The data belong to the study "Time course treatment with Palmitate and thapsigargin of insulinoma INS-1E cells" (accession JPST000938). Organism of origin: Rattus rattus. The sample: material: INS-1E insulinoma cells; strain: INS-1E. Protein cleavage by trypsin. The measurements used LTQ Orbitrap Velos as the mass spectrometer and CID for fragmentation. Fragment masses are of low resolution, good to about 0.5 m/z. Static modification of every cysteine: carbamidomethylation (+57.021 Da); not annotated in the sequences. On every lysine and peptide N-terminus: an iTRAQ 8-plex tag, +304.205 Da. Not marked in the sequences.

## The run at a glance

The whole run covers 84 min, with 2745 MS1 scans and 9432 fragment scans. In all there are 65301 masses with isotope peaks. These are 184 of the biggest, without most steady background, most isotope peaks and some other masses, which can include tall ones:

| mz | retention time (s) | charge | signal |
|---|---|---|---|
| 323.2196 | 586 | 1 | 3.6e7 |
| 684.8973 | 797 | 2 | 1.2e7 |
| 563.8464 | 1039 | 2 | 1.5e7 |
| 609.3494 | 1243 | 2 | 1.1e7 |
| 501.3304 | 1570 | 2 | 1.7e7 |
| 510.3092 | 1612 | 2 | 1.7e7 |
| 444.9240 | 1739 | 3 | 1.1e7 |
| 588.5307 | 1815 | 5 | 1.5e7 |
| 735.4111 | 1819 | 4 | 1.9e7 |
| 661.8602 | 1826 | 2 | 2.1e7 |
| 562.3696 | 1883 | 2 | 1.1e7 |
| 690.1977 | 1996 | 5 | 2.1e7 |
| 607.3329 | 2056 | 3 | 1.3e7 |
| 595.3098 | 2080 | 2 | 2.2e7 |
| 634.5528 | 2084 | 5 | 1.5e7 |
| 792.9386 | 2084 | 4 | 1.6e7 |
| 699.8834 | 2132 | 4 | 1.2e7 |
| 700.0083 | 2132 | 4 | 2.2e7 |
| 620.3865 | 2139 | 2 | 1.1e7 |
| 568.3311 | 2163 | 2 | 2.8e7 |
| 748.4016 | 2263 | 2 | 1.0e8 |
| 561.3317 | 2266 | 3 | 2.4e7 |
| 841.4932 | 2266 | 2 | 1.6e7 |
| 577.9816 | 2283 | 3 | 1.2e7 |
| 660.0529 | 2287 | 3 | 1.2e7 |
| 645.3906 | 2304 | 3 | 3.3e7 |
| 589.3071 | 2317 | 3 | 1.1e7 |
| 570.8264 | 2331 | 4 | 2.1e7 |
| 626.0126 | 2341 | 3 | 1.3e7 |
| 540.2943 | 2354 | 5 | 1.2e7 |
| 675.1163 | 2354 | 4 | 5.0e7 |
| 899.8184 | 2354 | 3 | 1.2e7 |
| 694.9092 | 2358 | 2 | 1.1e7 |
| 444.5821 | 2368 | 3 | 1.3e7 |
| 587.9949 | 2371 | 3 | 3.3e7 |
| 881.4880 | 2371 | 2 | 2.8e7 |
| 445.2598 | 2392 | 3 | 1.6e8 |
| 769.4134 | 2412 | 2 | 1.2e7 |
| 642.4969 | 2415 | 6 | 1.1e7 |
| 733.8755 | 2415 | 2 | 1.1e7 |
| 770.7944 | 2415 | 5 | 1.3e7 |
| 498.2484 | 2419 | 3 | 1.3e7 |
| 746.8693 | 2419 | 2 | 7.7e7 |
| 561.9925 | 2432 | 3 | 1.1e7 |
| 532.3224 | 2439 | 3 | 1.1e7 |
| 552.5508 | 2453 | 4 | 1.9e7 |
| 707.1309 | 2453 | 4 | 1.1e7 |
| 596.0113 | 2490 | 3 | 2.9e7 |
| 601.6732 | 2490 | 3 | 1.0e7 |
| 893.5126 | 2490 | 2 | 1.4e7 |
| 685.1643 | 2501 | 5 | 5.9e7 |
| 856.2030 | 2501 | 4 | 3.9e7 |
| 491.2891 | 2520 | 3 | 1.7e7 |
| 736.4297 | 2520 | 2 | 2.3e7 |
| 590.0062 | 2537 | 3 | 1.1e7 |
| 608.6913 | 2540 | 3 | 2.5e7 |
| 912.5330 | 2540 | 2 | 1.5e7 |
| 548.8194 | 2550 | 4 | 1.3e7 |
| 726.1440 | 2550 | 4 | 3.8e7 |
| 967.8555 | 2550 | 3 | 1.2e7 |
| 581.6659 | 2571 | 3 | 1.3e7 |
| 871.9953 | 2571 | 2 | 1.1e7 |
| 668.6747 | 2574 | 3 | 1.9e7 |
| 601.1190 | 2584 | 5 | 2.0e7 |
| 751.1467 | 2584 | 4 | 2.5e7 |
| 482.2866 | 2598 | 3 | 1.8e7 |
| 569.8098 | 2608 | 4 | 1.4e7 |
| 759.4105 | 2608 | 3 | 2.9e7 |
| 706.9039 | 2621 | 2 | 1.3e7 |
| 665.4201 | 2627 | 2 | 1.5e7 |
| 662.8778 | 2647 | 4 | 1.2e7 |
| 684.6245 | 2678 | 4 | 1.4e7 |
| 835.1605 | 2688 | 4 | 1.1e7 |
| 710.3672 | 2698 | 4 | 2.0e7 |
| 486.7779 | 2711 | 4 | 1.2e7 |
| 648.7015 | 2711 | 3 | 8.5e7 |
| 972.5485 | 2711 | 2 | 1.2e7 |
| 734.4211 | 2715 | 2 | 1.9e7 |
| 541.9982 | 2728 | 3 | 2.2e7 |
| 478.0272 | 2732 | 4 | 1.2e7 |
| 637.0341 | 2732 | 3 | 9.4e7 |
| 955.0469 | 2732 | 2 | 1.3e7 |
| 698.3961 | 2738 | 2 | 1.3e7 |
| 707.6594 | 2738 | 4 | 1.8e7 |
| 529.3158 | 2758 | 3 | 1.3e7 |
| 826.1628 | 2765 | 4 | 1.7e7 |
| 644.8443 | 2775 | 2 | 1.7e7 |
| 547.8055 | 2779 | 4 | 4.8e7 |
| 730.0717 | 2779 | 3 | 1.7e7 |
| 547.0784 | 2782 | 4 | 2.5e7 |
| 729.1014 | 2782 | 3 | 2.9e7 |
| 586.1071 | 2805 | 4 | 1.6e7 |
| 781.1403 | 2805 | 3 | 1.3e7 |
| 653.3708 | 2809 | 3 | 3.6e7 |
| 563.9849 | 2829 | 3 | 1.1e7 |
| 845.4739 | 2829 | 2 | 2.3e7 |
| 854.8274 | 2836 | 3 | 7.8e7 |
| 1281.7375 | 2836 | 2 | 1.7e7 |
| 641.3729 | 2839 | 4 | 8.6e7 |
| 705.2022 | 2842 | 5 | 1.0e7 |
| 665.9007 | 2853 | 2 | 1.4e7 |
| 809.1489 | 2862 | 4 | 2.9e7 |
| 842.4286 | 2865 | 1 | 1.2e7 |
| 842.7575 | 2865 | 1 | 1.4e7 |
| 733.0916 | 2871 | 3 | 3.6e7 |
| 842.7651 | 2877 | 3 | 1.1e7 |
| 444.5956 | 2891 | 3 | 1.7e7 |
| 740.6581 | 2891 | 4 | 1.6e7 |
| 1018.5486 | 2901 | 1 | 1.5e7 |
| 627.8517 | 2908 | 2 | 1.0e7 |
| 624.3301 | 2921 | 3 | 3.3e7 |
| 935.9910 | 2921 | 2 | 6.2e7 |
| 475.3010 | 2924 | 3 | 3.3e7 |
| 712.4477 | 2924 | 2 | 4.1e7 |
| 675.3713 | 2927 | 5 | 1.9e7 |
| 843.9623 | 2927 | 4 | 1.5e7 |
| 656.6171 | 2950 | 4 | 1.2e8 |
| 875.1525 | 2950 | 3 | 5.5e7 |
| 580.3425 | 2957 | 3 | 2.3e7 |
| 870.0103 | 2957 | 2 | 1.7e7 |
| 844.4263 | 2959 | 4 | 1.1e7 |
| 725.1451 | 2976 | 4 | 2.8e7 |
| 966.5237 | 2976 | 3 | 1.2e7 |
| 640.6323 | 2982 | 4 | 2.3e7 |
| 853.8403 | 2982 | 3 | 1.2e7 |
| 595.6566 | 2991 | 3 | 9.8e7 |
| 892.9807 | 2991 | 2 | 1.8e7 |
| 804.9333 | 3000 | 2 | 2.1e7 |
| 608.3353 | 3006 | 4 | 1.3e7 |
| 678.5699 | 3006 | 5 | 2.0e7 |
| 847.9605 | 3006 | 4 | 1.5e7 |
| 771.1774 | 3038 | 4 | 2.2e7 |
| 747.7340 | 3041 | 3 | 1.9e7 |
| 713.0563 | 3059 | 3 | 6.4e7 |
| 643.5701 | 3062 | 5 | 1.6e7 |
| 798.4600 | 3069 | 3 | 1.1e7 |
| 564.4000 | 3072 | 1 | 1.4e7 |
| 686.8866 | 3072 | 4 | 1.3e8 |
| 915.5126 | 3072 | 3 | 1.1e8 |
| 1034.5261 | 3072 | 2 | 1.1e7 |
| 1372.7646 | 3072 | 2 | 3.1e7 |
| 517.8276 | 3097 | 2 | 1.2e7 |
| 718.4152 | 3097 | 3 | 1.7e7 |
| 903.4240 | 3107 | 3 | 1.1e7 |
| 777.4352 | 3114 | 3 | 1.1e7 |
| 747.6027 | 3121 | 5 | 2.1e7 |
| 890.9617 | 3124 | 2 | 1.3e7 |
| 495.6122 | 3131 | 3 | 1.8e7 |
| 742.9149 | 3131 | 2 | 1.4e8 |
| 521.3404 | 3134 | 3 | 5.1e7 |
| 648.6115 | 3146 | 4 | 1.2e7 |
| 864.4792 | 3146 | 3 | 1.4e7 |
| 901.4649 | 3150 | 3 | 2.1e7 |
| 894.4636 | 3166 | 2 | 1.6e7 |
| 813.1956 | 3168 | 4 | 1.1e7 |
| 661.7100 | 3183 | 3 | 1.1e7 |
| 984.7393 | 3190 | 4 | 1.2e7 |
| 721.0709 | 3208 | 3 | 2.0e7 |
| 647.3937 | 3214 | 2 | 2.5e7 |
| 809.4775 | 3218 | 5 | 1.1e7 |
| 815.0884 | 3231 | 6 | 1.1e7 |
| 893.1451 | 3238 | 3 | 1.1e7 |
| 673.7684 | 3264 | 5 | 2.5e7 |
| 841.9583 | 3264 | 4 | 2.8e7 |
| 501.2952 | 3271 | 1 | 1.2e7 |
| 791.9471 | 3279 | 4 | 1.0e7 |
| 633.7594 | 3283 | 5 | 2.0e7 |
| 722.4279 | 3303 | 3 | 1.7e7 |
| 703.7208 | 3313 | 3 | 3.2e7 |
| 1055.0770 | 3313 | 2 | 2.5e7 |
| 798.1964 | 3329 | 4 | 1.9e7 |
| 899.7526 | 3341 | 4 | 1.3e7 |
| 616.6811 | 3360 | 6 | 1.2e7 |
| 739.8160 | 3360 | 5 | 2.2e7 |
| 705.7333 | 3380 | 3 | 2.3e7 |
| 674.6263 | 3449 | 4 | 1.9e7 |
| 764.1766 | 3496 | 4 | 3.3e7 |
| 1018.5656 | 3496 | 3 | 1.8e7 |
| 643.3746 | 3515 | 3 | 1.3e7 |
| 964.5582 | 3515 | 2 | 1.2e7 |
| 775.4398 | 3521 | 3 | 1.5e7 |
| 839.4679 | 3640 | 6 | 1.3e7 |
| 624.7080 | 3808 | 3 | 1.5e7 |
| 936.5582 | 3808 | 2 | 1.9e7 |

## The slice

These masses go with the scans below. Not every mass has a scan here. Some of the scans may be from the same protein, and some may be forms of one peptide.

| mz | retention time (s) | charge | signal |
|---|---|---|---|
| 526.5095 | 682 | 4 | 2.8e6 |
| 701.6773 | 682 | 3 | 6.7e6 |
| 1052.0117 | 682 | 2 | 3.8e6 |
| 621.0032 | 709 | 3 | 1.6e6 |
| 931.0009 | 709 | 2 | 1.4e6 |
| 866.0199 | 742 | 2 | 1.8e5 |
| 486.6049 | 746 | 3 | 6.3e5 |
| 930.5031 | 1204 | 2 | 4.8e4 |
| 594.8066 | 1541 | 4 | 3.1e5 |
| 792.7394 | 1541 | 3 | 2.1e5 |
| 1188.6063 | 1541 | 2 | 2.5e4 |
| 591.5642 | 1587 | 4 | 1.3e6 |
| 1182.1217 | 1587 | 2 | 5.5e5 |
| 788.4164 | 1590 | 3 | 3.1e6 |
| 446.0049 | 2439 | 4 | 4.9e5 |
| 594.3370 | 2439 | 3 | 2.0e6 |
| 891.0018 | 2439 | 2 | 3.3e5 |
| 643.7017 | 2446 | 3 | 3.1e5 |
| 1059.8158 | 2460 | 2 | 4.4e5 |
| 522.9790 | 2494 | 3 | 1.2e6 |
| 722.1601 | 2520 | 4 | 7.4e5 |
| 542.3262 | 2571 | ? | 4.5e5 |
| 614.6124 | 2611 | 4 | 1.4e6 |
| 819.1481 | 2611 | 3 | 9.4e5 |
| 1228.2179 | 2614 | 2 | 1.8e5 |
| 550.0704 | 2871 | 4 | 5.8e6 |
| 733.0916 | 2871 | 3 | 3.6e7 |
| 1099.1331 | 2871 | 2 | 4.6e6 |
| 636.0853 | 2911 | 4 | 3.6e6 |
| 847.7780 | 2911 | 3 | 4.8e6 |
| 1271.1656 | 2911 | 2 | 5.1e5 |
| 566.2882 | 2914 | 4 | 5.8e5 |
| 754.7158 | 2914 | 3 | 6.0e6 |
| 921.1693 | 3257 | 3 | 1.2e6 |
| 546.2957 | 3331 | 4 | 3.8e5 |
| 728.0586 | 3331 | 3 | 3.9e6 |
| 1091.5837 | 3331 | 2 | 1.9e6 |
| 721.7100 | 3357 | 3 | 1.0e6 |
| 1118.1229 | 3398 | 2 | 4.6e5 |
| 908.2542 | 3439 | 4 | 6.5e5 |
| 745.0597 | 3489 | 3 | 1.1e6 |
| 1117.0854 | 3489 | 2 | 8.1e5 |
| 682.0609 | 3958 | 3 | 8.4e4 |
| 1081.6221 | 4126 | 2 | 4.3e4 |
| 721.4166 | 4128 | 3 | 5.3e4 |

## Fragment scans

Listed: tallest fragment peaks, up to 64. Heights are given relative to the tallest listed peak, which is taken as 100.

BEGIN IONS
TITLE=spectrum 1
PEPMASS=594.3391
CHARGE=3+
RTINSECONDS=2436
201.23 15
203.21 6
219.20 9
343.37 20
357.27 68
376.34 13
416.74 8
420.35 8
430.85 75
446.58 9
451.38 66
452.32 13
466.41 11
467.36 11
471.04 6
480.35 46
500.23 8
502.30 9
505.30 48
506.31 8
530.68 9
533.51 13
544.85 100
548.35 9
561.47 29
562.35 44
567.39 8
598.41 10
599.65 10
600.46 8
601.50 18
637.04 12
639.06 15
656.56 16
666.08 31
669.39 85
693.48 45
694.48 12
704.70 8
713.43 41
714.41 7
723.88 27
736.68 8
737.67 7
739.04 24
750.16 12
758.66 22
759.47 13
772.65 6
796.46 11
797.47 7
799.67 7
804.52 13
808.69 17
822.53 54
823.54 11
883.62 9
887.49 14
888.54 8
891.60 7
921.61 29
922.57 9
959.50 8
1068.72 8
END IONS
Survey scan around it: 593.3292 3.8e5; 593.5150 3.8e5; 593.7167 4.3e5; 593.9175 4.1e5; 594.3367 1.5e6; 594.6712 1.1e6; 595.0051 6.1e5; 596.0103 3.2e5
Potential peptides:
1) AEAHFVELEK, 0.99
Fragment ions: 544.85 -> b7++, 430.85 -> b5++, 357.27 -> b4++, 451.38 -> y1, 822.53 -> y4, 505.30 -> b2, 480.35 -> b6++, 693.48 -> y3, 562.35 -> y2-H2O, 713.43 -> b4, 666.08 -> b9++, 921.61 -> y5, 601.50 -> b8++, 639.06 -> y8++, 376.34 -> b1, 804.52 -> y4-H2O, 452.32 -> y1 iso1, 694.48 -> y3 iso1, 823.54 -> y4 iso1, 548.35 -> a3, 922.57 -> y5 iso1, 959.50 -> b6, 1068.72 -> y6, 506.31 -> b2 iso1, 714.41 -> b4 iso1

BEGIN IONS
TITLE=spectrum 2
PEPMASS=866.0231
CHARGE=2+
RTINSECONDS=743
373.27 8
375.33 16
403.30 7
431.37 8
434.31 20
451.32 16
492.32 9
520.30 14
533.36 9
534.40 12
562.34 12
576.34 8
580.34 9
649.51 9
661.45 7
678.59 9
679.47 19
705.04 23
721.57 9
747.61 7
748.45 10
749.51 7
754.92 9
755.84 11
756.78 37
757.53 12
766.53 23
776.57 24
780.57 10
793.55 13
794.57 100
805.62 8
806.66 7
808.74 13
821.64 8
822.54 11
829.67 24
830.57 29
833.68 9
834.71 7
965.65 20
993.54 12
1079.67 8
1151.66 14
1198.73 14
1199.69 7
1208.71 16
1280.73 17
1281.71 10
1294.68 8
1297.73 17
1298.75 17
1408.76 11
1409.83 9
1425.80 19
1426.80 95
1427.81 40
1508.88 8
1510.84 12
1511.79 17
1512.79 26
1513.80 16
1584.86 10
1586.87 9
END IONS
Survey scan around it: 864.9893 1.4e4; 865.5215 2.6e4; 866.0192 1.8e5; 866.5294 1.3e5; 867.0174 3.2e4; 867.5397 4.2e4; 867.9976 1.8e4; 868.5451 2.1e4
Potential peptides:
1) EVKGEEK, 0.55
Fragment ions: 766.53 -> y4, 434.31 -> b1, 965.65 -> b3, 1280.73 -> b6, 1297.73 -> y6, 1298.75 -> y6 iso1, 451.32 -> y1, 1151.66 -> b5, 1198.73 -> y5, 562.34 -> y2-H2O, 748.45 -> y4-H2O, 1281.71 -> b6 iso1, 580.34 -> y2, 533.36 -> b2, 649.51 -> y6++, 576.34 -> b5++, 1199.69 -> y5 iso1

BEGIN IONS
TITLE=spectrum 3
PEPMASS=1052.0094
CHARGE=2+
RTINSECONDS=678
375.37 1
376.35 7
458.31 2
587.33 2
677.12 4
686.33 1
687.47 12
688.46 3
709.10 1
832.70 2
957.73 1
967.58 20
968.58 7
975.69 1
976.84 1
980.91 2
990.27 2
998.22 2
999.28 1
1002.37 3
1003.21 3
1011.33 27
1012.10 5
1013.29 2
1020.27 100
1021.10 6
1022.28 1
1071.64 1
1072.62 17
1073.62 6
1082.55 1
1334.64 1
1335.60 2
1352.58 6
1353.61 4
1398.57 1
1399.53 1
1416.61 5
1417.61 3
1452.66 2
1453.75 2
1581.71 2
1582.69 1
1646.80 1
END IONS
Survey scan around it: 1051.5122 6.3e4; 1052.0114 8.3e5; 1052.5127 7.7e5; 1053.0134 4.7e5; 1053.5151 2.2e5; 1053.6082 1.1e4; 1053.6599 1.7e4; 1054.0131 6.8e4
Potential peptides:
1) APVDNRDHNEEM(ox)VTR, 0.90
Fragment ions: 1072.62 -> b7, 687.47 -> b4, 376.35 -> b1, 1073.62 -> b7 iso1, 1416.61 -> y11, 1417.61 -> y11 iso1, 688.46 -> b4 iso1, 1452.66 -> b10, 1453.75 -> b10 iso1

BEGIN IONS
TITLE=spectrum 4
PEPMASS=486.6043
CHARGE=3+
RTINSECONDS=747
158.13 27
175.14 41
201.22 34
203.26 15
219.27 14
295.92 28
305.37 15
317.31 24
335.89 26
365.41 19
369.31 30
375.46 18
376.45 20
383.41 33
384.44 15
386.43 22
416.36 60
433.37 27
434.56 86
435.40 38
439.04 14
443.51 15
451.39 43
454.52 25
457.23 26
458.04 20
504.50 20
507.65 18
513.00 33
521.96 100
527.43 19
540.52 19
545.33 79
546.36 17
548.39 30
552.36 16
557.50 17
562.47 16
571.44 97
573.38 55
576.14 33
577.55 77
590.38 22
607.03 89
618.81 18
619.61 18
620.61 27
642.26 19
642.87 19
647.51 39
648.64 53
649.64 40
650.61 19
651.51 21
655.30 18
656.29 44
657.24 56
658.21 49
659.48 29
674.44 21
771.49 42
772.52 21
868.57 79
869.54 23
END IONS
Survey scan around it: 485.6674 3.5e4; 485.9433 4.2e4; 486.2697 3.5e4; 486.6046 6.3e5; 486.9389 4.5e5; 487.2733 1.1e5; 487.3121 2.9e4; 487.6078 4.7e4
Potential peptides:
1) ERPPEEVAAR, 0.99
Fragment ions: 521.96 -> b6++, 571.44 -> b7++, 607.03 -> b8++, 545.33 -> y5, 868.57 -> y8, 416.36 -> y4, 573.38 -> b2-NH3, 771.49 -> y7, 175.14 -> y1, 513.00 -> y9++, 659.48 -> a3, 295.92 -> b2++, 158.13 -> y1-NH3, 317.31 -> y3, 869.54 -> y8 iso1, 386.43 -> y7++, 590.38 -> b2, 674.44 -> y6, 772.52 -> y7 iso1, 546.36 -> y5 iso1, 562.47 -> a2 or b7-H2O++

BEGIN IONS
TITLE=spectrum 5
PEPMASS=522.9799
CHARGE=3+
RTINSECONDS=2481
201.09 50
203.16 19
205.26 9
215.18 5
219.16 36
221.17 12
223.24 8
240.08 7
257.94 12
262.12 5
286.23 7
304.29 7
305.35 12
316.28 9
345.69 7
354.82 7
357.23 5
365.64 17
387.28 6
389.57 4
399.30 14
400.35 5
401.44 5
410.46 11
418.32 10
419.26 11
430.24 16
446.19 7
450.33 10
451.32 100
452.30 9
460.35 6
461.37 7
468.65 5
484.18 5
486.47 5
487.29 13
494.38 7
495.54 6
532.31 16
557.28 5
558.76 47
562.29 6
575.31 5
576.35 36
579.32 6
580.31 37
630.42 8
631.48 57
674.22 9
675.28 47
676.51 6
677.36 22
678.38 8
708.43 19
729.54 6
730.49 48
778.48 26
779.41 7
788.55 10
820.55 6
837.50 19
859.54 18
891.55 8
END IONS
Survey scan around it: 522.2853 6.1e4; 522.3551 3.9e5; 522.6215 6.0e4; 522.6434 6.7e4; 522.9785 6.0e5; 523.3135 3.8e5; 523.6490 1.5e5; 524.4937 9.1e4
Potential peptides:
1) LNVVEQEK, 0.99
Fragment ions: 451.32 -> y1, 631.48 -> b3, 730.49 -> b4, 558.76 -> b7++, 580.31 -> y2, 708.43 -> y3, 837.50 -> y4, 859.54 -> b5, 365.64 -> b4++, 430.24 -> b5++, 532.31 -> b2, 419.26 -> y4++, 418.32 -> b1, 452.30 -> y1 iso1, 494.38 -> b6++, 354.82 -> y3++, 562.29 -> y2-H2O, 575.31 -> y7++

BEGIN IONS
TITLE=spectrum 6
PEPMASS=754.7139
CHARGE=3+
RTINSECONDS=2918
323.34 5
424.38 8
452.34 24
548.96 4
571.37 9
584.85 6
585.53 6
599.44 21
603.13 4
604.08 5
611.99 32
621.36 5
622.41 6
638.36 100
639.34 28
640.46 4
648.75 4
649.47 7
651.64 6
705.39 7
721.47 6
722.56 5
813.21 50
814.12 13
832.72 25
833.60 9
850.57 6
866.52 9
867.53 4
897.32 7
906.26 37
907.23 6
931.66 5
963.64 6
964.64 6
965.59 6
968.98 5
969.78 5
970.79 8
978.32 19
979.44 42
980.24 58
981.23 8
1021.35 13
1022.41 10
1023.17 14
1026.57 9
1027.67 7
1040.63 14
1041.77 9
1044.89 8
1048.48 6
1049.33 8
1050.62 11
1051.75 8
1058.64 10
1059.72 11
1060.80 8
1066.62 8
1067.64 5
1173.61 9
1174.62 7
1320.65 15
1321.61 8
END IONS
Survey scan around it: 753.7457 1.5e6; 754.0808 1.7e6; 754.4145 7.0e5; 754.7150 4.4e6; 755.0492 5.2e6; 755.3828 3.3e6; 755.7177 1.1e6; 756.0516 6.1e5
Potential peptides:
1) FFPASADRTVIDYNGER, 0.99
Fragment ions: 638.36 -> y5, 980.24 -> b15++, 813.21 -> b12++, 906.26 -> y16++, 611.99 -> y10++, 639.34 -> y5 iso1, 832.72 -> y15++, 452.34 -> b1, 599.44 -> b2, 1320.65 -> y11-NH3, 1040.63 -> b7, 571.37 -> a2, 1041.77 -> b7 iso1, 866.52 -> y7, 1321.61 -> y11-NH3 iso1, 424.38 -> a1, 1066.62 -> y9, 649.47 -> b9++, 965.59 -> y8, 1067.64 -> y9 iso1, 621.36 -> y5-NH3, 867.53 -> y7 iso1

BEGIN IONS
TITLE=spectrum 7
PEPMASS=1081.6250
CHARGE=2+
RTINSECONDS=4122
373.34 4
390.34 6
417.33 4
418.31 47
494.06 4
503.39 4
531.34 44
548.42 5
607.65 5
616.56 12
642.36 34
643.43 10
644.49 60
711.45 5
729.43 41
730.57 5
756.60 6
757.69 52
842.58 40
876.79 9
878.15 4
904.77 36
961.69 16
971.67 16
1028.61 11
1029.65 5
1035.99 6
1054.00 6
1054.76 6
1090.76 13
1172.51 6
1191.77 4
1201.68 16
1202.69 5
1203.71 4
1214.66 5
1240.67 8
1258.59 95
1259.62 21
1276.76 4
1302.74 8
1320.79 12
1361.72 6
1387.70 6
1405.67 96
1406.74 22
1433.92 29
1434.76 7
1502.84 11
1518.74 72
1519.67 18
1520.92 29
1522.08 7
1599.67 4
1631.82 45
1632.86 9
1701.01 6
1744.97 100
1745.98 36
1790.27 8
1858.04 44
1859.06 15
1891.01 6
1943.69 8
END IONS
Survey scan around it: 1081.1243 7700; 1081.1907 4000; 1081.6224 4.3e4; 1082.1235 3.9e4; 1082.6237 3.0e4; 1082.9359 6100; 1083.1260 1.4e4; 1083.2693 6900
Potential peptides:
1) ILLLFGETELSPTATPR, 0.99
Fragment ions: 1744.97 -> y16, 1405.67 -> y13, 1258.59 -> y12, 1518.74 -> y14, 644.49 -> b3, 757.69 -> b4, 418.31 -> b1, 1631.82 -> y15, 531.34 -> b2, 729.43 -> y7, 842.58 -> y8, 1745.98 -> y16 iso1, 904.77 -> b5, 642.36 -> y6, 1520.92 -> b11, 1433.92 -> b10, 1406.74 -> y13 iso1, 1259.62 -> y12 iso1, 1519.67 -> y14 iso1, 971.67 -> y9, 1201.68 -> y11, 961.69 -> b6, 1090.76 -> b7, 1320.79 -> b9, 616.56 -> a3, 1502.84 -> b11-H2O, 643.43 -> y6 iso1, 1632.86 -> y15 iso1, 876.79 -> a5, 1790.27 -> b14, 1240.67 -> y12-H2O, 1302.74 -> b9-H2O, 1434.76 -> b10 iso1, 1522.08 -> b11 iso1, 390.34 -> a1, 1891.01 -> b15, 1387.70 -> y13-H2O, 1701.01 -> b13-H2O, 730.57 -> y7 iso1, 1202.69 -> y11 iso1, 711.45 -> y7-H2O, 1191.77 -> b8, 373.34 -> y3, 503.39 -> a2

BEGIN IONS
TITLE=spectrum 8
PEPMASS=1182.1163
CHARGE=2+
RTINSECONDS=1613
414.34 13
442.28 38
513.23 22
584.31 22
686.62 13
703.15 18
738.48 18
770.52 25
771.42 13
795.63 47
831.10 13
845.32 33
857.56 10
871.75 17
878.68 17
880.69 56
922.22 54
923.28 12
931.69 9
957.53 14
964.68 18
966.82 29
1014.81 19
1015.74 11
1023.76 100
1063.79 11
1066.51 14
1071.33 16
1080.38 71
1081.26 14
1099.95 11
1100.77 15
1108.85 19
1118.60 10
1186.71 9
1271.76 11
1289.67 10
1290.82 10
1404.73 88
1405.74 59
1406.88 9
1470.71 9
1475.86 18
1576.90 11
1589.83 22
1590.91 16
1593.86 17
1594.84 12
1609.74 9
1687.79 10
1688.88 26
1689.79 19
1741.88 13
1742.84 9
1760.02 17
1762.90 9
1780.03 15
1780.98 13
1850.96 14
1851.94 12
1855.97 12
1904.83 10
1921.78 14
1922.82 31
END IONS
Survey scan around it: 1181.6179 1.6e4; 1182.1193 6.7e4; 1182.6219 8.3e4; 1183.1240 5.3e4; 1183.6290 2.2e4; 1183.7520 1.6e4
Potential peptides:
1) HAAGESKDANVATANLGE, 0.99
Fragment ions: 1023.76 -> b15++, 1404.73 -> b8, 1080.38 -> b16++, 1405.74 -> b8 iso1, 880.69 -> b12++, 795.63 -> b10++, 442.28 -> b1, 845.32 -> b11++, 1688.88 -> b11, 770.52 -> b5, 584.31 -> b3, 513.23 -> b2, 1589.83 -> b10, 1689.79 -> b11 iso1, 1475.86 -> b9, 738.48 -> b9++, 1760.02 -> b12, 1593.86 -> y13, 1590.91 -> b10 iso1, 1780.03 -> y15, 1850.96 -> y16, 1780.98 -> y15 iso1, 771.42 -> b5 iso1, 1741.88 -> b12-H2O, 414.34 -> a1, 1594.84 -> y13 iso1, 1851.94 -> y16 iso1, 1271.76 -> b7-H2O, 857.56 -> b6, 1289.67 -> b7, 1290.82 -> b7 iso1, 1742.84 -> b12-H2O iso1, 1762.90 -> y15-NH3

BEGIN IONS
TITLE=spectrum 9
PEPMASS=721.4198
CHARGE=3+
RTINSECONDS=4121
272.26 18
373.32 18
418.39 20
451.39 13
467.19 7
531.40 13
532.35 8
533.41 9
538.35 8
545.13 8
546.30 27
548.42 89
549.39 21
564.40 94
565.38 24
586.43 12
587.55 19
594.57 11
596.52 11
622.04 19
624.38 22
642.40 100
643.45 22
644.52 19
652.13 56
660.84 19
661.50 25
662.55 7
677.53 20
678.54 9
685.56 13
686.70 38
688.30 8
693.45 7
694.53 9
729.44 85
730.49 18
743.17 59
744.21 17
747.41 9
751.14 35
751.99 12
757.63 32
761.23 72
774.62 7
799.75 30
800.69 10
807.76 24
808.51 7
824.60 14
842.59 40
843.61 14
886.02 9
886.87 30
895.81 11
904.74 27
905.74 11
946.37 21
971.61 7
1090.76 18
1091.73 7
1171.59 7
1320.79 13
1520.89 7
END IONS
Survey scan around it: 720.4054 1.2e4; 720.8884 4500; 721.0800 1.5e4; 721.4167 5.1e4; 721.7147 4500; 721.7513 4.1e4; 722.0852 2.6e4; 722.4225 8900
The same neutral mass as scan 7, at another charge and at about the same time. Shared peaks include scan 7's b7, b9, b11, y3, y6, y7, y8 and y9.
Potential peptides:
1) ILLLFGETELSPTATPR, 0.99
Fragment ions: 642.40 -> y6, 729.44 -> y7, 761.23 -> b11++, 652.13 -> b9-H2O++, 842.59 -> y8, 751.14 -> y14-H2O++, 757.63 -> b4, 904.74 -> b5, 807.76 -> y15-H2O++, 643.45 -> y6 iso1, 624.38 -> y6-H2O, 946.37 -> b15++, 418.39 -> b1, 660.84 -> b9++, 587.55 -> b8-H2O++, 730.49 -> y7 iso1, 272.26 -> y2, 1090.76 -> b7, 373.32 -> y3, 843.61 -> y8 iso1, 1320.79 -> b9, 531.40 -> b2, 596.52 -> b8++, 905.74 -> b5 iso1, 895.81 -> b14++, 694.53 -> y13-H2O++, 1520.89 -> b11, 1091.73 -> b7 iso1, 971.61 -> y9

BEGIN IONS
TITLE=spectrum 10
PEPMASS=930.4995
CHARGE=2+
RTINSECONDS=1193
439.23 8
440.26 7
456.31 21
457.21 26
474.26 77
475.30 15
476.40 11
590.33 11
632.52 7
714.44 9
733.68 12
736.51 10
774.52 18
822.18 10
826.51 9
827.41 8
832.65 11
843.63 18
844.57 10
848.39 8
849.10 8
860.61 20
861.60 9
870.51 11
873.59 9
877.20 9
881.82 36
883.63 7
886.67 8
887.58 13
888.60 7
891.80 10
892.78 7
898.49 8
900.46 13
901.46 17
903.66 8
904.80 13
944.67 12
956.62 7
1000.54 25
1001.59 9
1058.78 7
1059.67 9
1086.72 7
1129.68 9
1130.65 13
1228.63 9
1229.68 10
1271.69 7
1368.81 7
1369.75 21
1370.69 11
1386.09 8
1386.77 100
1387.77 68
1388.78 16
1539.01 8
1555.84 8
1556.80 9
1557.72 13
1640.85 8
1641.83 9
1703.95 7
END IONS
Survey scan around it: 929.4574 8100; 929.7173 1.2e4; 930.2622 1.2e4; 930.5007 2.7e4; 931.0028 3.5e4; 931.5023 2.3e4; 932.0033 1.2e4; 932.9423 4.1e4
Potential peptides:
1) NGRVEIIANDQGNR, 0.99
Fragment ions: 1386.77 -> b10, 474.26 -> y4, 1387.77 -> b10 iso1, 457.21 -> y4-NH3, 1000.54 -> y9, 456.31 -> y4-H2O, 1369.75 -> b10-NH3, 860.61 -> b5, 843.63 -> b5-NH3 or b13++, 774.52 -> y7, 475.30 -> y4 iso1, 887.58 -> y8, 870.51 -> y8-NH3, 1370.69 -> b10-NH3 iso1, 832.65 -> a5, 714.44 -> b4-NH3, 861.60 -> b5 iso1, 1129.68 -> y10, 1001.59 -> y9 iso1, 1228.63 -> y11, 1368.81 -> b10-H2O, 956.62 -> b6-NH3, 1086.72 -> b7, 1271.69 -> b9, 888.60 -> y8 iso1, 632.52 -> b3, 1058.78 -> a7

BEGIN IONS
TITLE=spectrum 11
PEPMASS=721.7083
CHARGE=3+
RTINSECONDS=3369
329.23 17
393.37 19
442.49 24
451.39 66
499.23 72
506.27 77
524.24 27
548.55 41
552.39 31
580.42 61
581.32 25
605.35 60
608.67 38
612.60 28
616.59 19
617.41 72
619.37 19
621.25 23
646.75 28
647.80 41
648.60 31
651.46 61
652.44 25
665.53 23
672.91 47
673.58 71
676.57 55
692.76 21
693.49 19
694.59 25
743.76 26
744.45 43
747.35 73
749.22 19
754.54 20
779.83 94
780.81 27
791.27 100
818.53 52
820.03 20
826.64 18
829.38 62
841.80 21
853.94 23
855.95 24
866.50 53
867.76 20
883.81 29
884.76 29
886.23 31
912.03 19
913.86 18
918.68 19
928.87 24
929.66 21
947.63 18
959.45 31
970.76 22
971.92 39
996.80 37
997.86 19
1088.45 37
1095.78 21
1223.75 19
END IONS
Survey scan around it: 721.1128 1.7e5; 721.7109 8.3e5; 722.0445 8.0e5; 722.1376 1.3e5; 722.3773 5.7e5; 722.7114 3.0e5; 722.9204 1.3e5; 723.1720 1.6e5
Potential peptides:
1) HIEAAFDQEAAAVLM(ox)AR, 0.99
Fragment ions: 779.83 -> b12++, 506.27 -> y4, 747.35 -> y7, 673.58 -> b9++, 829.38 -> b13++, 605.35 -> y5, 676.57 -> y6, 818.53 -> y8, 744.45 -> b11++, 608.67 -> b8++, 1088.45 -> b7, 886.23 -> b14++, 959.45 -> b15++, 393.37 -> y3, 826.64 -> b5, 947.63 -> y9

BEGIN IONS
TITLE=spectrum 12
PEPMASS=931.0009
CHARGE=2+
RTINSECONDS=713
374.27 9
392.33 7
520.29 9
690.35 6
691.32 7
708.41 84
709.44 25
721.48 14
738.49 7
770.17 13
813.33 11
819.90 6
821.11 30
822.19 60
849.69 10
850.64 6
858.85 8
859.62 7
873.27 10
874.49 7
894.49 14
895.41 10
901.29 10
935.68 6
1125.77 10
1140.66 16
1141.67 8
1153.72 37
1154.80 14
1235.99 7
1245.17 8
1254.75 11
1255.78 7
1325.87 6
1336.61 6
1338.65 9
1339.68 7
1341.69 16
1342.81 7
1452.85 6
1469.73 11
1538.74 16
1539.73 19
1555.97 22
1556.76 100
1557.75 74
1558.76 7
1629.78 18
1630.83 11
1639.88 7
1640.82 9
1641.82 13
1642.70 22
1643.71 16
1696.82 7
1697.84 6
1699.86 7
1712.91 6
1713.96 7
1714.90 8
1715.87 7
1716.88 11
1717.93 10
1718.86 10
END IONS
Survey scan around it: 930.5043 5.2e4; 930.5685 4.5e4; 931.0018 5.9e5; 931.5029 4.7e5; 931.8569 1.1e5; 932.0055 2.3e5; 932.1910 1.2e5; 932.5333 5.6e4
Potential peptides:
1) SQSNKPSYEGR, 0.99
Fragment ions: 708.41 -> y6, 1153.72 -> b5, 709.44 -> y6 iso1, 1629.78 -> b9, 1140.66 -> y7, 1341.69 -> y9, 1154.80 -> b5 iso1, 721.48 -> b4, 1254.75 -> y8, 1630.83 -> b9 iso1, 1469.73 -> y10, 520.29 -> b2, 1141.67 -> y7 iso1, 691.32 -> y6-NH3, 392.33 -> b1, 1342.81 -> y9 iso1, 1255.78 -> y8 iso1, 690.35 -> y6-H2O, 1452.85 -> y10-NH3

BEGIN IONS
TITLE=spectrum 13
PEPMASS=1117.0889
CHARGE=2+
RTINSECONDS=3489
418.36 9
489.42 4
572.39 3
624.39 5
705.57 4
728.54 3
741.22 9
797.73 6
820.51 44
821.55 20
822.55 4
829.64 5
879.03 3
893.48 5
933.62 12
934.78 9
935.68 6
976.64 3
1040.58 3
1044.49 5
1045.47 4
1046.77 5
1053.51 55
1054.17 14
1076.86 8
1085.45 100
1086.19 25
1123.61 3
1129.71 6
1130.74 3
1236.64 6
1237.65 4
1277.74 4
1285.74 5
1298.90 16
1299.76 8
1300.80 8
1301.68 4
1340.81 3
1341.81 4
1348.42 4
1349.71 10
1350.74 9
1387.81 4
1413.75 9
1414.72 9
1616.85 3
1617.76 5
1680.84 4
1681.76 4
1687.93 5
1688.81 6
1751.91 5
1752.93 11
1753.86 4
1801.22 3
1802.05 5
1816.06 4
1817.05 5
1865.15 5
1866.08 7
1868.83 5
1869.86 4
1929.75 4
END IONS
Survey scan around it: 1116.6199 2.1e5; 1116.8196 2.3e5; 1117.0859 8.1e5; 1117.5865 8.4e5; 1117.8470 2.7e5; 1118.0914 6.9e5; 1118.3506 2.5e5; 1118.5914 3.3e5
Potential peptides:
1) LAM(ox)QEFM(ox)ILPVGASSFR, 0.99
Fragment ions: 820.51 -> y8, 821.55 -> y8 iso1, 933.62 -> y9, 418.36 -> b1, 1413.75 -> b9, 1414.72 -> b9 iso1, 934.78 -> y9 iso1, 1300.80 -> b8, 1046.77 -> y10, 1817.05 -> y16 iso1, 624.39 -> y6, 893.48 -> b5, 1816.06 -> y16, 489.42 -> b2, 705.57 -> y7-H2O, 1301.68 -> b8 iso1, 1040.58 -> b6, 1340.81 -> y12

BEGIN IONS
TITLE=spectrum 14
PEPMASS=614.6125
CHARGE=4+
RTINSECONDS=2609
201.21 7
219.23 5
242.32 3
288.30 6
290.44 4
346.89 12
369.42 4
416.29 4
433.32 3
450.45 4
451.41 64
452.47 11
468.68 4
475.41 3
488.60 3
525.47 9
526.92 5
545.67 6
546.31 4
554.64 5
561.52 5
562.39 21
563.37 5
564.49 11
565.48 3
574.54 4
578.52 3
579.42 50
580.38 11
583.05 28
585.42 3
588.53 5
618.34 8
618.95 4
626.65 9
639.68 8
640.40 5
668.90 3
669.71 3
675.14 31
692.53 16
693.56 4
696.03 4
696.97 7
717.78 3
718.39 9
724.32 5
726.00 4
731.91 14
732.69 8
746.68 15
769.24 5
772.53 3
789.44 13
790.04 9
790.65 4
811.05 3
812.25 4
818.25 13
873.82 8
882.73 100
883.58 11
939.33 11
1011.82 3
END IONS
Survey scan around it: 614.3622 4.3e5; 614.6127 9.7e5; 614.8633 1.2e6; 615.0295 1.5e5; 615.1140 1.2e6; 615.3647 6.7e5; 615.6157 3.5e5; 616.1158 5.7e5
Potential peptides:
1) KGAAIDALNDGELQK, 0.99
Fragment ions: 882.73 -> b12++, 451.41 -> y1, 579.42 -> y2, 675.14 -> b8++, 583.05 -> b6++, 562.39 -> y2-NH3, 692.53 -> y3, 731.91 -> b9++, 789.44 -> b10++, 818.25 -> b11++, 346.89 -> y3++, 580.38 -> y2 iso1, 939.33 -> b13++, 452.47 -> y1 iso1, 525.47 -> b5++, 873.82 -> b12-H2O++, 563.37 -> y2-NH3 iso1, 693.56 -> y3 iso1

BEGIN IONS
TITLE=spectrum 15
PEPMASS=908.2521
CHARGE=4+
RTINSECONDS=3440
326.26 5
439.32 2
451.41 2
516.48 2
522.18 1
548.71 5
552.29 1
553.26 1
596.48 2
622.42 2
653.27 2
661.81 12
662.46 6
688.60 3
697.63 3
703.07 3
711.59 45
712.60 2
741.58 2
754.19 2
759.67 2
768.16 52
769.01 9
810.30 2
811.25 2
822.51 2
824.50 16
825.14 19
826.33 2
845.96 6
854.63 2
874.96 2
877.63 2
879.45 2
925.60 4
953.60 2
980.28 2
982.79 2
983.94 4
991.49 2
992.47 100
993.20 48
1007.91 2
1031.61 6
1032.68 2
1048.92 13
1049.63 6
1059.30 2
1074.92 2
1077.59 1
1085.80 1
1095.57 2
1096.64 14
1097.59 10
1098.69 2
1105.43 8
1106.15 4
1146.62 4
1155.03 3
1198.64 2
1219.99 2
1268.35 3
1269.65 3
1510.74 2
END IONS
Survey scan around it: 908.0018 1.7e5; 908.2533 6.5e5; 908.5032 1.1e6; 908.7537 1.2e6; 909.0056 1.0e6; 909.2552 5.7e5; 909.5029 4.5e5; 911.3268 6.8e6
Potential peptides:
1) HIADLAGNPEVILPVPAFNVINGGSHAGNK, 0.99
Fragment ions: 992.47 -> y17++, 768.16 -> b12++, 711.59 -> b11++, 824.50 -> b13++, 1096.64 -> b8, 1048.92 -> y18++, 661.81 -> b10++ or y17+++, 1097.59 -> b8 iso1, 1105.43 -> y19++, 1031.61 -> y8, 925.60 -> b6, 1155.03 -> y20++, 516.48 -> y8++, 1032.68 -> y8 iso1

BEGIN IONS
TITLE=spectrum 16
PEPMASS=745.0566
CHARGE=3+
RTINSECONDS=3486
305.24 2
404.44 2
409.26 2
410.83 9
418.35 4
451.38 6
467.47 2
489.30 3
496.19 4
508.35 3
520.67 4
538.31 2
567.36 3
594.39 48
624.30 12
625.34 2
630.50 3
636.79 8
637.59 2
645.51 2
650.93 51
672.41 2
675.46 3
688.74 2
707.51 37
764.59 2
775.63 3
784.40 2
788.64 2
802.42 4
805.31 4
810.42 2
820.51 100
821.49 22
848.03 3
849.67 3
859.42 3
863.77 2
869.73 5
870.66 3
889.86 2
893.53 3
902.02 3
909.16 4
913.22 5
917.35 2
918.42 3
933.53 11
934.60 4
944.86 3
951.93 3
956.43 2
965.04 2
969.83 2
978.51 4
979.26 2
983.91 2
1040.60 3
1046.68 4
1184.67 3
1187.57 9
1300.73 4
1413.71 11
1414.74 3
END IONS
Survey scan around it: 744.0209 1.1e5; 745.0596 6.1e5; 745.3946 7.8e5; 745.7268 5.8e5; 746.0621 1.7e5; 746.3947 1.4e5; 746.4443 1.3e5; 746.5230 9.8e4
The same neutral mass as scan 13, at another charge and at about the same time. Shared peaks include scan 13's b5, b6, b8, b9, y6, y8, y9 and y10.
Potential peptides:
1) LAM(ox)QEFM(ox)ILPVGASSFR, 0.99
Fragment ions: 820.51 -> y8, 650.93 -> b8++, 594.39 -> b7++, 707.51 -> b9++, 821.49 -> y8 iso1, 624.30 -> y6, 933.53 -> y9, 1413.71 -> b9, 410.83 -> y8++, 1187.57 -> b7, 418.35 -> b1, 496.19 -> y4, 1300.73 -> b8, 1046.68 -> y10, 934.60 -> y9 iso1, 802.42 -> y8-H2O, 1414.74 -> b9 iso1, 1040.60 -> b6, 489.30 -> b2, 567.36 -> y5, 893.53 -> b5, 409.26 -> y3, 625.34 -> y6 iso1, 764.59 -> b4, 467.47 -> y9++

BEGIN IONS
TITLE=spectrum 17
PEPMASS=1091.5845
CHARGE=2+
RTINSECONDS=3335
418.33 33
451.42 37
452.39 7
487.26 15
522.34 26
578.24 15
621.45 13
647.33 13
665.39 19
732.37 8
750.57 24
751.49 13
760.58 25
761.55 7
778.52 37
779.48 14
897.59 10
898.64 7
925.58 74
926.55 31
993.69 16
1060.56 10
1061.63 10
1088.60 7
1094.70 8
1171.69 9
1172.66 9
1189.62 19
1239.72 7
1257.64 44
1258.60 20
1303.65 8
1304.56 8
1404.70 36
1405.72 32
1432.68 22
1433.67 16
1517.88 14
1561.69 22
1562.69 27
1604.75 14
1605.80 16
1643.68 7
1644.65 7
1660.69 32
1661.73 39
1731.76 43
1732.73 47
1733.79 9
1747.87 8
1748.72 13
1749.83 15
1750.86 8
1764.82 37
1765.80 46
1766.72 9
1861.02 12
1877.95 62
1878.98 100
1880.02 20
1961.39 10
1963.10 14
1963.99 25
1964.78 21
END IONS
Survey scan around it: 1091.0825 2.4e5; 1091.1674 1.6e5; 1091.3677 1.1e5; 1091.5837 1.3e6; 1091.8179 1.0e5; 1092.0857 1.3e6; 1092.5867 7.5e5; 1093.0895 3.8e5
Potential peptides:
1) LCSLFYTNEEVAK, 0.99
Fragment ions: 925.58 -> b5, 1732.73 -> b12 iso1, 1765.80 -> y12 iso1, 1257.64 -> y8, 1731.76 -> b12, 1661.73 -> b11 iso1, 1764.82 -> y12, 778.52 -> b4, 451.42 -> y1, 1404.70 -> y9, 418.33 -> b1, 1660.69 -> b11, 1405.72 -> y9 iso1, 926.55 -> b5 iso1, 1562.69 -> b10 iso1, 522.34 -> y2, 760.58 -> b4-H2O, 750.57 -> y4 or a4, 1561.69 -> b10, 1432.68 -> b9, 1258.60 -> y8 iso1, 1189.62 -> b7, 665.39 -> b3, 1433.67 -> b9 iso1, 1605.80 -> y11 iso1, 993.69 -> y6, 578.24 -> b2, 779.48 -> b4 iso1, 1604.75 -> y11, 1517.88 -> y10, 647.33 -> b3-H2O, 621.45 -> y3, 897.59 -> a5, 1060.56 -> a6, 1171.69 -> b7-H2O, 1094.70 -> y7, 732.37 -> y4-H2O, 1303.65 -> b8, 1747.87 -> y12-NH3, 1644.65 -> b11-NH3 iso1, 1643.68 -> b11-NH3, 452.39 -> y1 iso1, 1088.60 -> b6, 1239.72 -> y8-H2O, 761.55 -> b4-H2O iso1

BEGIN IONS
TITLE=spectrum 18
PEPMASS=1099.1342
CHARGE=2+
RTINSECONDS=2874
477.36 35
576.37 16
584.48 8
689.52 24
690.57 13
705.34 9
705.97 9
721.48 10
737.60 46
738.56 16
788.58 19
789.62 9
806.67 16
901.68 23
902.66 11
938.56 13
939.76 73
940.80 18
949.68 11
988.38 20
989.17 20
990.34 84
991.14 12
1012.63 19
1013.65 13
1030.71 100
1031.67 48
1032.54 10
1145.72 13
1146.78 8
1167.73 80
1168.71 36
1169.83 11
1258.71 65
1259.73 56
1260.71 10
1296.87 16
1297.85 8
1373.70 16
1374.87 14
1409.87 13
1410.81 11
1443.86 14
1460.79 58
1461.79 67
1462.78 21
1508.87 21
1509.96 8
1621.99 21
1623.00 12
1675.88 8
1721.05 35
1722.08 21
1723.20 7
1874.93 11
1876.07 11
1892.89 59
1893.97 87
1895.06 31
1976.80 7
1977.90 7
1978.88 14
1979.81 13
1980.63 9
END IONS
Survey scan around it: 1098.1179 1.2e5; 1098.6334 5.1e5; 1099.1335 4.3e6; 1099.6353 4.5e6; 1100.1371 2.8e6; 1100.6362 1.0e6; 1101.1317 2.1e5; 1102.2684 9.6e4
Potential peptides:
1) KSDIDEIVLVGGSTR, 0.99
Fragment ions: 1030.71 -> y10, 1167.73 -> b5, 939.76 -> b3, 1258.71 -> y12, 1460.79 -> y14, 1259.73 -> y12 iso1, 1031.67 -> y10 iso1, 737.60 -> b1, 1168.71 -> b5 iso1, 477.36 -> y5, 1721.05 -> b10, 689.52 -> y7, 901.68 -> y9, 1508.87 -> b8, 1722.08 -> b10 iso1, 1621.99 -> b9, 788.58 -> y8, 940.80 -> b3 iso1, 576.37 -> y6, 1296.87 -> b6, 1373.70 -> y13, 738.56 -> b1 iso1, 806.67 -> b2-H2O, 1443.86 -> y14-NH3, 1374.87 -> y13 iso1, 690.57 -> y7 iso1, 1145.72 -> y11, 1409.87 -> b7, 1623.00 -> b9 iso1, 902.66 -> y9 iso1, 1410.81 -> b7 iso1, 789.62 -> y8 iso1, 1509.96 -> b8 iso1, 1146.78 -> y11 iso1, 1297.85 -> b6 iso1

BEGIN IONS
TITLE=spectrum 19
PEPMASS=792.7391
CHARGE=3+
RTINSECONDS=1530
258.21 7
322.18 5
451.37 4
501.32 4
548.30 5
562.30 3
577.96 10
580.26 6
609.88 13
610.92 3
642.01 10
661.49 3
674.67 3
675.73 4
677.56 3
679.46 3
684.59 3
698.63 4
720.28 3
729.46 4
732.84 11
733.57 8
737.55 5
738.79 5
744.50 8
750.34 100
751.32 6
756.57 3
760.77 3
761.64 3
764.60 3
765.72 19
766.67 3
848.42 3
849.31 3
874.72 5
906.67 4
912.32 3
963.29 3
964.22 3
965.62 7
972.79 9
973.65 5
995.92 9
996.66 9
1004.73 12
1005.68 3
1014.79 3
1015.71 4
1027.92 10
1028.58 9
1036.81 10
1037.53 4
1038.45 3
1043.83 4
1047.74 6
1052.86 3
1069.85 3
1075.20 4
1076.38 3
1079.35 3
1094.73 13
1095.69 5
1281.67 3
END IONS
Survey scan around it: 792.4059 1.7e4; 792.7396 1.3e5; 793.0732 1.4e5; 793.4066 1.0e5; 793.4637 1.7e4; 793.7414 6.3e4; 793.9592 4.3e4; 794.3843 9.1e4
Potential peptides:
1) KVEEVRDAM(ox)ENEM(ox)R, 0.99
Fragment ions: 1094.73 -> b4, 732.84 -> b7++, 642.01 -> y10++, 1027.92 -> b12++, 965.62 -> b3, 1095.69 -> b4 iso1, 737.55 -> b1, 322.18 -> y2, 906.67 -> b10++, 451.37 -> y3, 912.32 -> y7

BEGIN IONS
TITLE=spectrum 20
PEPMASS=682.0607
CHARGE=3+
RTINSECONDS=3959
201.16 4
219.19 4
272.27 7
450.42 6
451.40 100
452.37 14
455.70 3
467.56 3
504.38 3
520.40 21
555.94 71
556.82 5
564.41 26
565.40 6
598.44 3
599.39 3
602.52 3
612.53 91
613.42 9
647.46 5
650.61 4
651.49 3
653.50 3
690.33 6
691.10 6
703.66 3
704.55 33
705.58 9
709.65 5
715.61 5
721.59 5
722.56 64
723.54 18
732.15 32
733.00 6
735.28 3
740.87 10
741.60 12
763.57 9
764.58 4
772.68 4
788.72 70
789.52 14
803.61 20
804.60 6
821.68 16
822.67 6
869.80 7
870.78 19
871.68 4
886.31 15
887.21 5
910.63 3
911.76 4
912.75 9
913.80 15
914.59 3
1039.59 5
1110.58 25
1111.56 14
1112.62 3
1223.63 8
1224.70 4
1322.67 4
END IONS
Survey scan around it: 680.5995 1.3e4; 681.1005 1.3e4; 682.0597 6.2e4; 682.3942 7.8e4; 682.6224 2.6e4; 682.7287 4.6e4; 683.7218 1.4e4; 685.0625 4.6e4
Potential peptides:
1) CANLFEALVGTLK, 0.99
Fragment ions: 451.40 -> y1, 612.53 -> b8++, 555.94 -> b7++, 788.72 -> b12-H2O++, 722.56 -> y4, 704.55 -> y4-H2O, 732.15 -> b11-H2O++, 564.41 -> y2, 1110.58 -> b7, 520.40 -> b6++, 803.61 -> y5-H2O, 723.54 -> y4 iso1, 821.68 -> y5, 452.37 -> y1 iso1, 1111.56 -> b7 iso1, 740.87 -> b11++, 763.57 -> b4, 705.58 -> y4-H2O iso1, 1223.63 -> b8, 565.40 -> y2 iso1, 822.67 -> y5 iso1, 1039.59 -> b6, 647.46 -> y3-H2O, 1322.67 -> b9, 1224.70 -> b8 iso1, 764.58 -> b4 iso1, 910.63 -> b5

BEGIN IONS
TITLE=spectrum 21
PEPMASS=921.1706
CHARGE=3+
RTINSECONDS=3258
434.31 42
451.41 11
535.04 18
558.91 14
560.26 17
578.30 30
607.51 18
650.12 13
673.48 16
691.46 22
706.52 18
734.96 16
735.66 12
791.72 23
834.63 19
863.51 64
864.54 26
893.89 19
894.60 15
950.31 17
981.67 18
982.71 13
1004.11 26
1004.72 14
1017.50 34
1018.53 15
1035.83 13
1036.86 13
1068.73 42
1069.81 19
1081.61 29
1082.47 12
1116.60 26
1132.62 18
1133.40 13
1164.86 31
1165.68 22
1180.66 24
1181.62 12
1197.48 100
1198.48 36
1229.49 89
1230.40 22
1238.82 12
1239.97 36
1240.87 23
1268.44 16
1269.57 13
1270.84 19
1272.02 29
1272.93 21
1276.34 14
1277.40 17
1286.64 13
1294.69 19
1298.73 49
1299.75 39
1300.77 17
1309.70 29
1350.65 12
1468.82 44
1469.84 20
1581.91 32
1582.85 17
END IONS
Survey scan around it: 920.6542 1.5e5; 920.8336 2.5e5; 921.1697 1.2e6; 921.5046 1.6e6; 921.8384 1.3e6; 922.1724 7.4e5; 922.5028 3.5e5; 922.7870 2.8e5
Potential peptides:
1) EGSIGDM(ox)AVLGITESFQVKR, 0.99
Fragment ions: 863.51 -> b6, 1298.73 -> y8, 1468.82 -> y10, 434.31 -> b1, 1068.73 -> y6, 1299.75 -> y8 iso1, 1581.91 -> y11, 1164.86 -> y19++, 578.30 -> b3, 1081.61 -> b8, 864.54 -> b6 iso1, 1180.66 -> b9 or y7-NH3, 791.72 -> y11++, 691.46 -> b4, 1469.84 -> y10 iso1, 834.63 -> y4, 1294.69 -> b19++, 1069.81 -> y6 iso1, 981.67 -> y5, 607.51 -> y2, 706.52 -> y3, 535.04 -> y6++, 560.26 -> b3-H2O, 1582.85 -> y11 iso1, 950.31 -> y14++, 673.48 -> b4-H2O, 734.96 -> y10++, 982.71 -> y5 iso1, 650.12 -> y8++, 1082.47 -> b8 iso1, 1350.65 -> b11

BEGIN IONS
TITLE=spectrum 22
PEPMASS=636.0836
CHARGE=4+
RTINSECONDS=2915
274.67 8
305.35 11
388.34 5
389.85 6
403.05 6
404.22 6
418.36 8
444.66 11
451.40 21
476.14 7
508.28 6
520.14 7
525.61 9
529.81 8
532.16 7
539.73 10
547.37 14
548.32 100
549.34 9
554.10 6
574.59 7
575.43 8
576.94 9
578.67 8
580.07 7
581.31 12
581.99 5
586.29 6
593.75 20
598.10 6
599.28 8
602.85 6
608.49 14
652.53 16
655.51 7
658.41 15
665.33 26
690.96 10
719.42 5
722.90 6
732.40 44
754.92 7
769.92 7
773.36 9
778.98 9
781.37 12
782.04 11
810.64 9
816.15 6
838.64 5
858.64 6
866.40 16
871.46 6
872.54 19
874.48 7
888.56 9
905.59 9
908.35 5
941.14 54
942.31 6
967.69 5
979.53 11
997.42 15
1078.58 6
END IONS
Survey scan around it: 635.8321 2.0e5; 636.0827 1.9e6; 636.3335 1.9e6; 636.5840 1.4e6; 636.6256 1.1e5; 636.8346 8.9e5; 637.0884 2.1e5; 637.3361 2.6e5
Potential peptides:
1) IEGDM(ox)IVCAAYAHELPK, 0.99
Fragment ions: 548.32 -> y2, 941.14 -> b14++, 732.40 -> y10++, 451.40 -> y1, 652.53 -> y9++, 866.40 -> b5, 997.42 -> b15++, 547.37 -> b2, 581.31 -> y7++, 782.04 -> y11++, 979.53 -> b6, 690.96 -> b10++, 549.34 -> y2 iso1, 418.36 -> b1, 655.51 -> b9++, 586.29 -> b3-H2O, 1078.58 -> b7, 838.64 -> y12++, 719.42 -> b4

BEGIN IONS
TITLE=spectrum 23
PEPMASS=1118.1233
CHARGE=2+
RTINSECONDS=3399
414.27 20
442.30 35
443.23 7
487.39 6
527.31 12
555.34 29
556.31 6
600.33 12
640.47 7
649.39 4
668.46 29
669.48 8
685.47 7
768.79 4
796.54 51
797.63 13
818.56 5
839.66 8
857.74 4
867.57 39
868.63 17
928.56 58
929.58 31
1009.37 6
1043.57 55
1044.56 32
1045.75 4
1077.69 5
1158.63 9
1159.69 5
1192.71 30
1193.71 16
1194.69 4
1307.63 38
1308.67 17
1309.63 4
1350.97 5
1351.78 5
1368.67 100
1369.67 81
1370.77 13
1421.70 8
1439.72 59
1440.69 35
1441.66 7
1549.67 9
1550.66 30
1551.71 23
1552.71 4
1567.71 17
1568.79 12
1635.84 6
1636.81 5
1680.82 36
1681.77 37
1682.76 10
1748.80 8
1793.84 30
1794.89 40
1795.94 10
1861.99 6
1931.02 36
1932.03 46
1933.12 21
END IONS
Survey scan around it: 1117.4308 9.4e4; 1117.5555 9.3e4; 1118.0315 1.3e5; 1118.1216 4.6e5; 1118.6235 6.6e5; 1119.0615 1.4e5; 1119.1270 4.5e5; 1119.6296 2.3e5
Potential peptides:
1) HLLQAPLDDAQEILQAR, 0.99
Fragment ions: 1368.67 -> y12, 1369.67 -> y12 iso1, 1439.72 -> y13, 928.56 -> y8, 1043.57 -> y9, 796.54 -> b4, 1794.89 -> y16 iso1, 867.57 -> b5, 1307.63 -> b9, 1681.77 -> y15 iso1, 1680.82 -> y15, 442.30 -> b1, 1440.69 -> y13 iso1, 1044.56 -> y9 iso1, 929.58 -> y8 iso1, 1793.84 -> y16, 1192.71 -> b8, 668.46 -> b3, 555.34 -> b2, 414.27 -> a1, 1567.71 -> y14, 1308.67 -> b9 iso1, 868.63 -> b5 iso1, 1193.71 -> b8 iso1, 797.63 -> b4 iso1, 527.31 -> a2, 600.33 -> y5, 1568.79 -> y14 iso1, 1158.63 -> y10, 1421.70 -> y13-H2O, 669.48 -> b3 iso1, 640.47 -> a3, 443.23 -> b1 iso1, 556.31 -> b2 iso1, 487.39 -> y4, 1861.99 -> b14, 1635.84 -> b12, 1077.69 -> b7, 1159.69 -> y10 iso1, 1636.81 -> b12 iso1, 818.56 -> b12++

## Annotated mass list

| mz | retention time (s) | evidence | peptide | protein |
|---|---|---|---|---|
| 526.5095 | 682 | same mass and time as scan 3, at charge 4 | APVDNRDHNEEM(ox)VTR | Chgb |
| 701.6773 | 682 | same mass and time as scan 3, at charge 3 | APVDNRDHNEEM(ox)VTR | Chgb |
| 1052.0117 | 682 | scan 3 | APVDNRDHNEEM(ox)VTR | Chgb |
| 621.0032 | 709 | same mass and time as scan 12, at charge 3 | SQSNKPSYEGR | Chgb |
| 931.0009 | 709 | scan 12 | SQSNKPSYEGR | Chgb |
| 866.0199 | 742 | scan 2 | EVKGEEK (uncertain) | Chgb, if the peptide is right |
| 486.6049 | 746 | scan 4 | ERPPEEVAAR | Immt |
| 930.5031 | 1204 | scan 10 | NGRVEIIANDQGNR | Hspa5 |
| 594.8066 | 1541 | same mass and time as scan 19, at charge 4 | KVEEVRDAM(ox)ENEM(ox)R | Immt |
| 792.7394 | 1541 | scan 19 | KVEEVRDAM(ox)ENEM(ox)R | Immt |
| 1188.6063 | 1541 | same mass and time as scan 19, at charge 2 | KVEEVRDAM(ox)ENEM(ox)R | Immt |
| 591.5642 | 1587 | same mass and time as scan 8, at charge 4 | HAAGESKDANVATANLGE | Chgb |
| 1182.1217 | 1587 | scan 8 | HAAGESKDANVATANLGE | Chgb |
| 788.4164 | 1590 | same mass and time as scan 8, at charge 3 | HAAGESKDANVATANLGE | Chgb |
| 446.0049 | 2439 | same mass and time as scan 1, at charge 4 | AEAHFVELEK | Chgb |
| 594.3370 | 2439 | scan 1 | AEAHFVELEK | Chgb |
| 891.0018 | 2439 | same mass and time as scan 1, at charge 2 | AEAHFVELEK | Chgb |
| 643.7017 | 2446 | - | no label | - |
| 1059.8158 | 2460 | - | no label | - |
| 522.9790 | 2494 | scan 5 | LNVVEQEK | Eno1 |
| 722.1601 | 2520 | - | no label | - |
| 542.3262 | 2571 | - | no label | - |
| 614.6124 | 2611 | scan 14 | KGAAIDALNDGELQK | St13 |
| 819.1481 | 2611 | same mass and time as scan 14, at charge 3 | KGAAIDALNDGELQK | St13 |
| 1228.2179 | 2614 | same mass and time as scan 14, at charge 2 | KGAAIDALNDGELQK | St13 |
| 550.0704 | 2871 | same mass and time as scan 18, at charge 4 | KSDIDEIVLVGGSTR | Hspa5 |
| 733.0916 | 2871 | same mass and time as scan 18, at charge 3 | KSDIDEIVLVGGSTR | Hspa5 |
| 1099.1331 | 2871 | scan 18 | KSDIDEIVLVGGSTR | Hspa5 |
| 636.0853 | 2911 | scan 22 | IEGDM(ox)IVCAAYAHELPK | Rpl5 |
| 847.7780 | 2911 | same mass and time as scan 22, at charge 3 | IEGDM(ox)IVCAAYAHELPK | Rpl5 |
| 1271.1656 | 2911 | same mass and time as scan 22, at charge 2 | IEGDM(ox)IVCAAYAHELPK | Rpl5 |
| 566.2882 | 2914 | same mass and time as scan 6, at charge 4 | FFPASADRTVIDYNGER | P4hb |
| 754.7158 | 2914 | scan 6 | FFPASADRTVIDYNGER | P4hb |
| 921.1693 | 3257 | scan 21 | EGSIGDM(ox)AVLGITESFQVKR | Cct2 |
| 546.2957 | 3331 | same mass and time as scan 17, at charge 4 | LCSLFYTNEEVAK | Matr3 |
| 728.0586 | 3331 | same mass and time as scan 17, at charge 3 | LCSLFYTNEEVAK | Matr3 |
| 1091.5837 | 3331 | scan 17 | LCSLFYTNEEVAK | Matr3 |
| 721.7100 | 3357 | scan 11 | HIEAAFDQEAAAVLM(ox)AR | Sec23b |
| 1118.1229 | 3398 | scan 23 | HLLQAPLDDAQEILQAR | Sec23b |
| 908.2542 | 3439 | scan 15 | HIADLAGNPEVILPVPAFNVINGGSHAGNK | Eno1 |
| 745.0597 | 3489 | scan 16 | LAM(ox)QEFM(ox)ILPVGASSFR | Eno1 |
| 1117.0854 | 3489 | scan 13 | LAM(ox)QEFM(ox)ILPVGASSFR | Eno1 |
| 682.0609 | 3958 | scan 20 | CANLFEALVGTLK | Abracl |
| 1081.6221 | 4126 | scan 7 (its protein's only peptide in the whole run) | ILLLFGETELSPTATPR | Nfatc2ip (rests on one peptide) |
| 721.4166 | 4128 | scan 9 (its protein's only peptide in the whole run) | ILLLFGETELSPTATPR | Nfatc2ip (rests on one peptide) |

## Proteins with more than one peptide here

- Scans 1, 3, 8 and 12: 4 peptides of Secretogranin-1 (Chgb, O35314, Rattus norvegicus). These scans cover residues 21-35, 216-225, 285-295 and 304-321 of its 675 residues. Scan 2 may belong here too.
- Scans 4 and 19: 2 peptides of MICOS complex subunit MIC60 (Immt, A0A8I6A9C1, Rattus norvegicus). These scans cover residues 180-189 and 451-464 of its 793 residues.
- Scans 5, 13, 15 and 16: 3 peptides of Alpha-enolase (Eno1, P04764, Rattus norvegicus). These scans cover residues 82-89 and 133-179 of its 434 residues.
- Scans 10 and 18: 2 peptides of Endoplasmic reticulum chaperone BiP (Hspa5, P06761, Rattus norvegicus). These scans cover residues 47-60 and 353-367 of its 654 residues.
- Scans 11 and 23: 2 peptides of Protein transport protein SEC23 (Sec23b, A0A8I5ZKS5, Rattus norvegicus). These scans cover residues 514-530 and 685-701 of its 767 residues.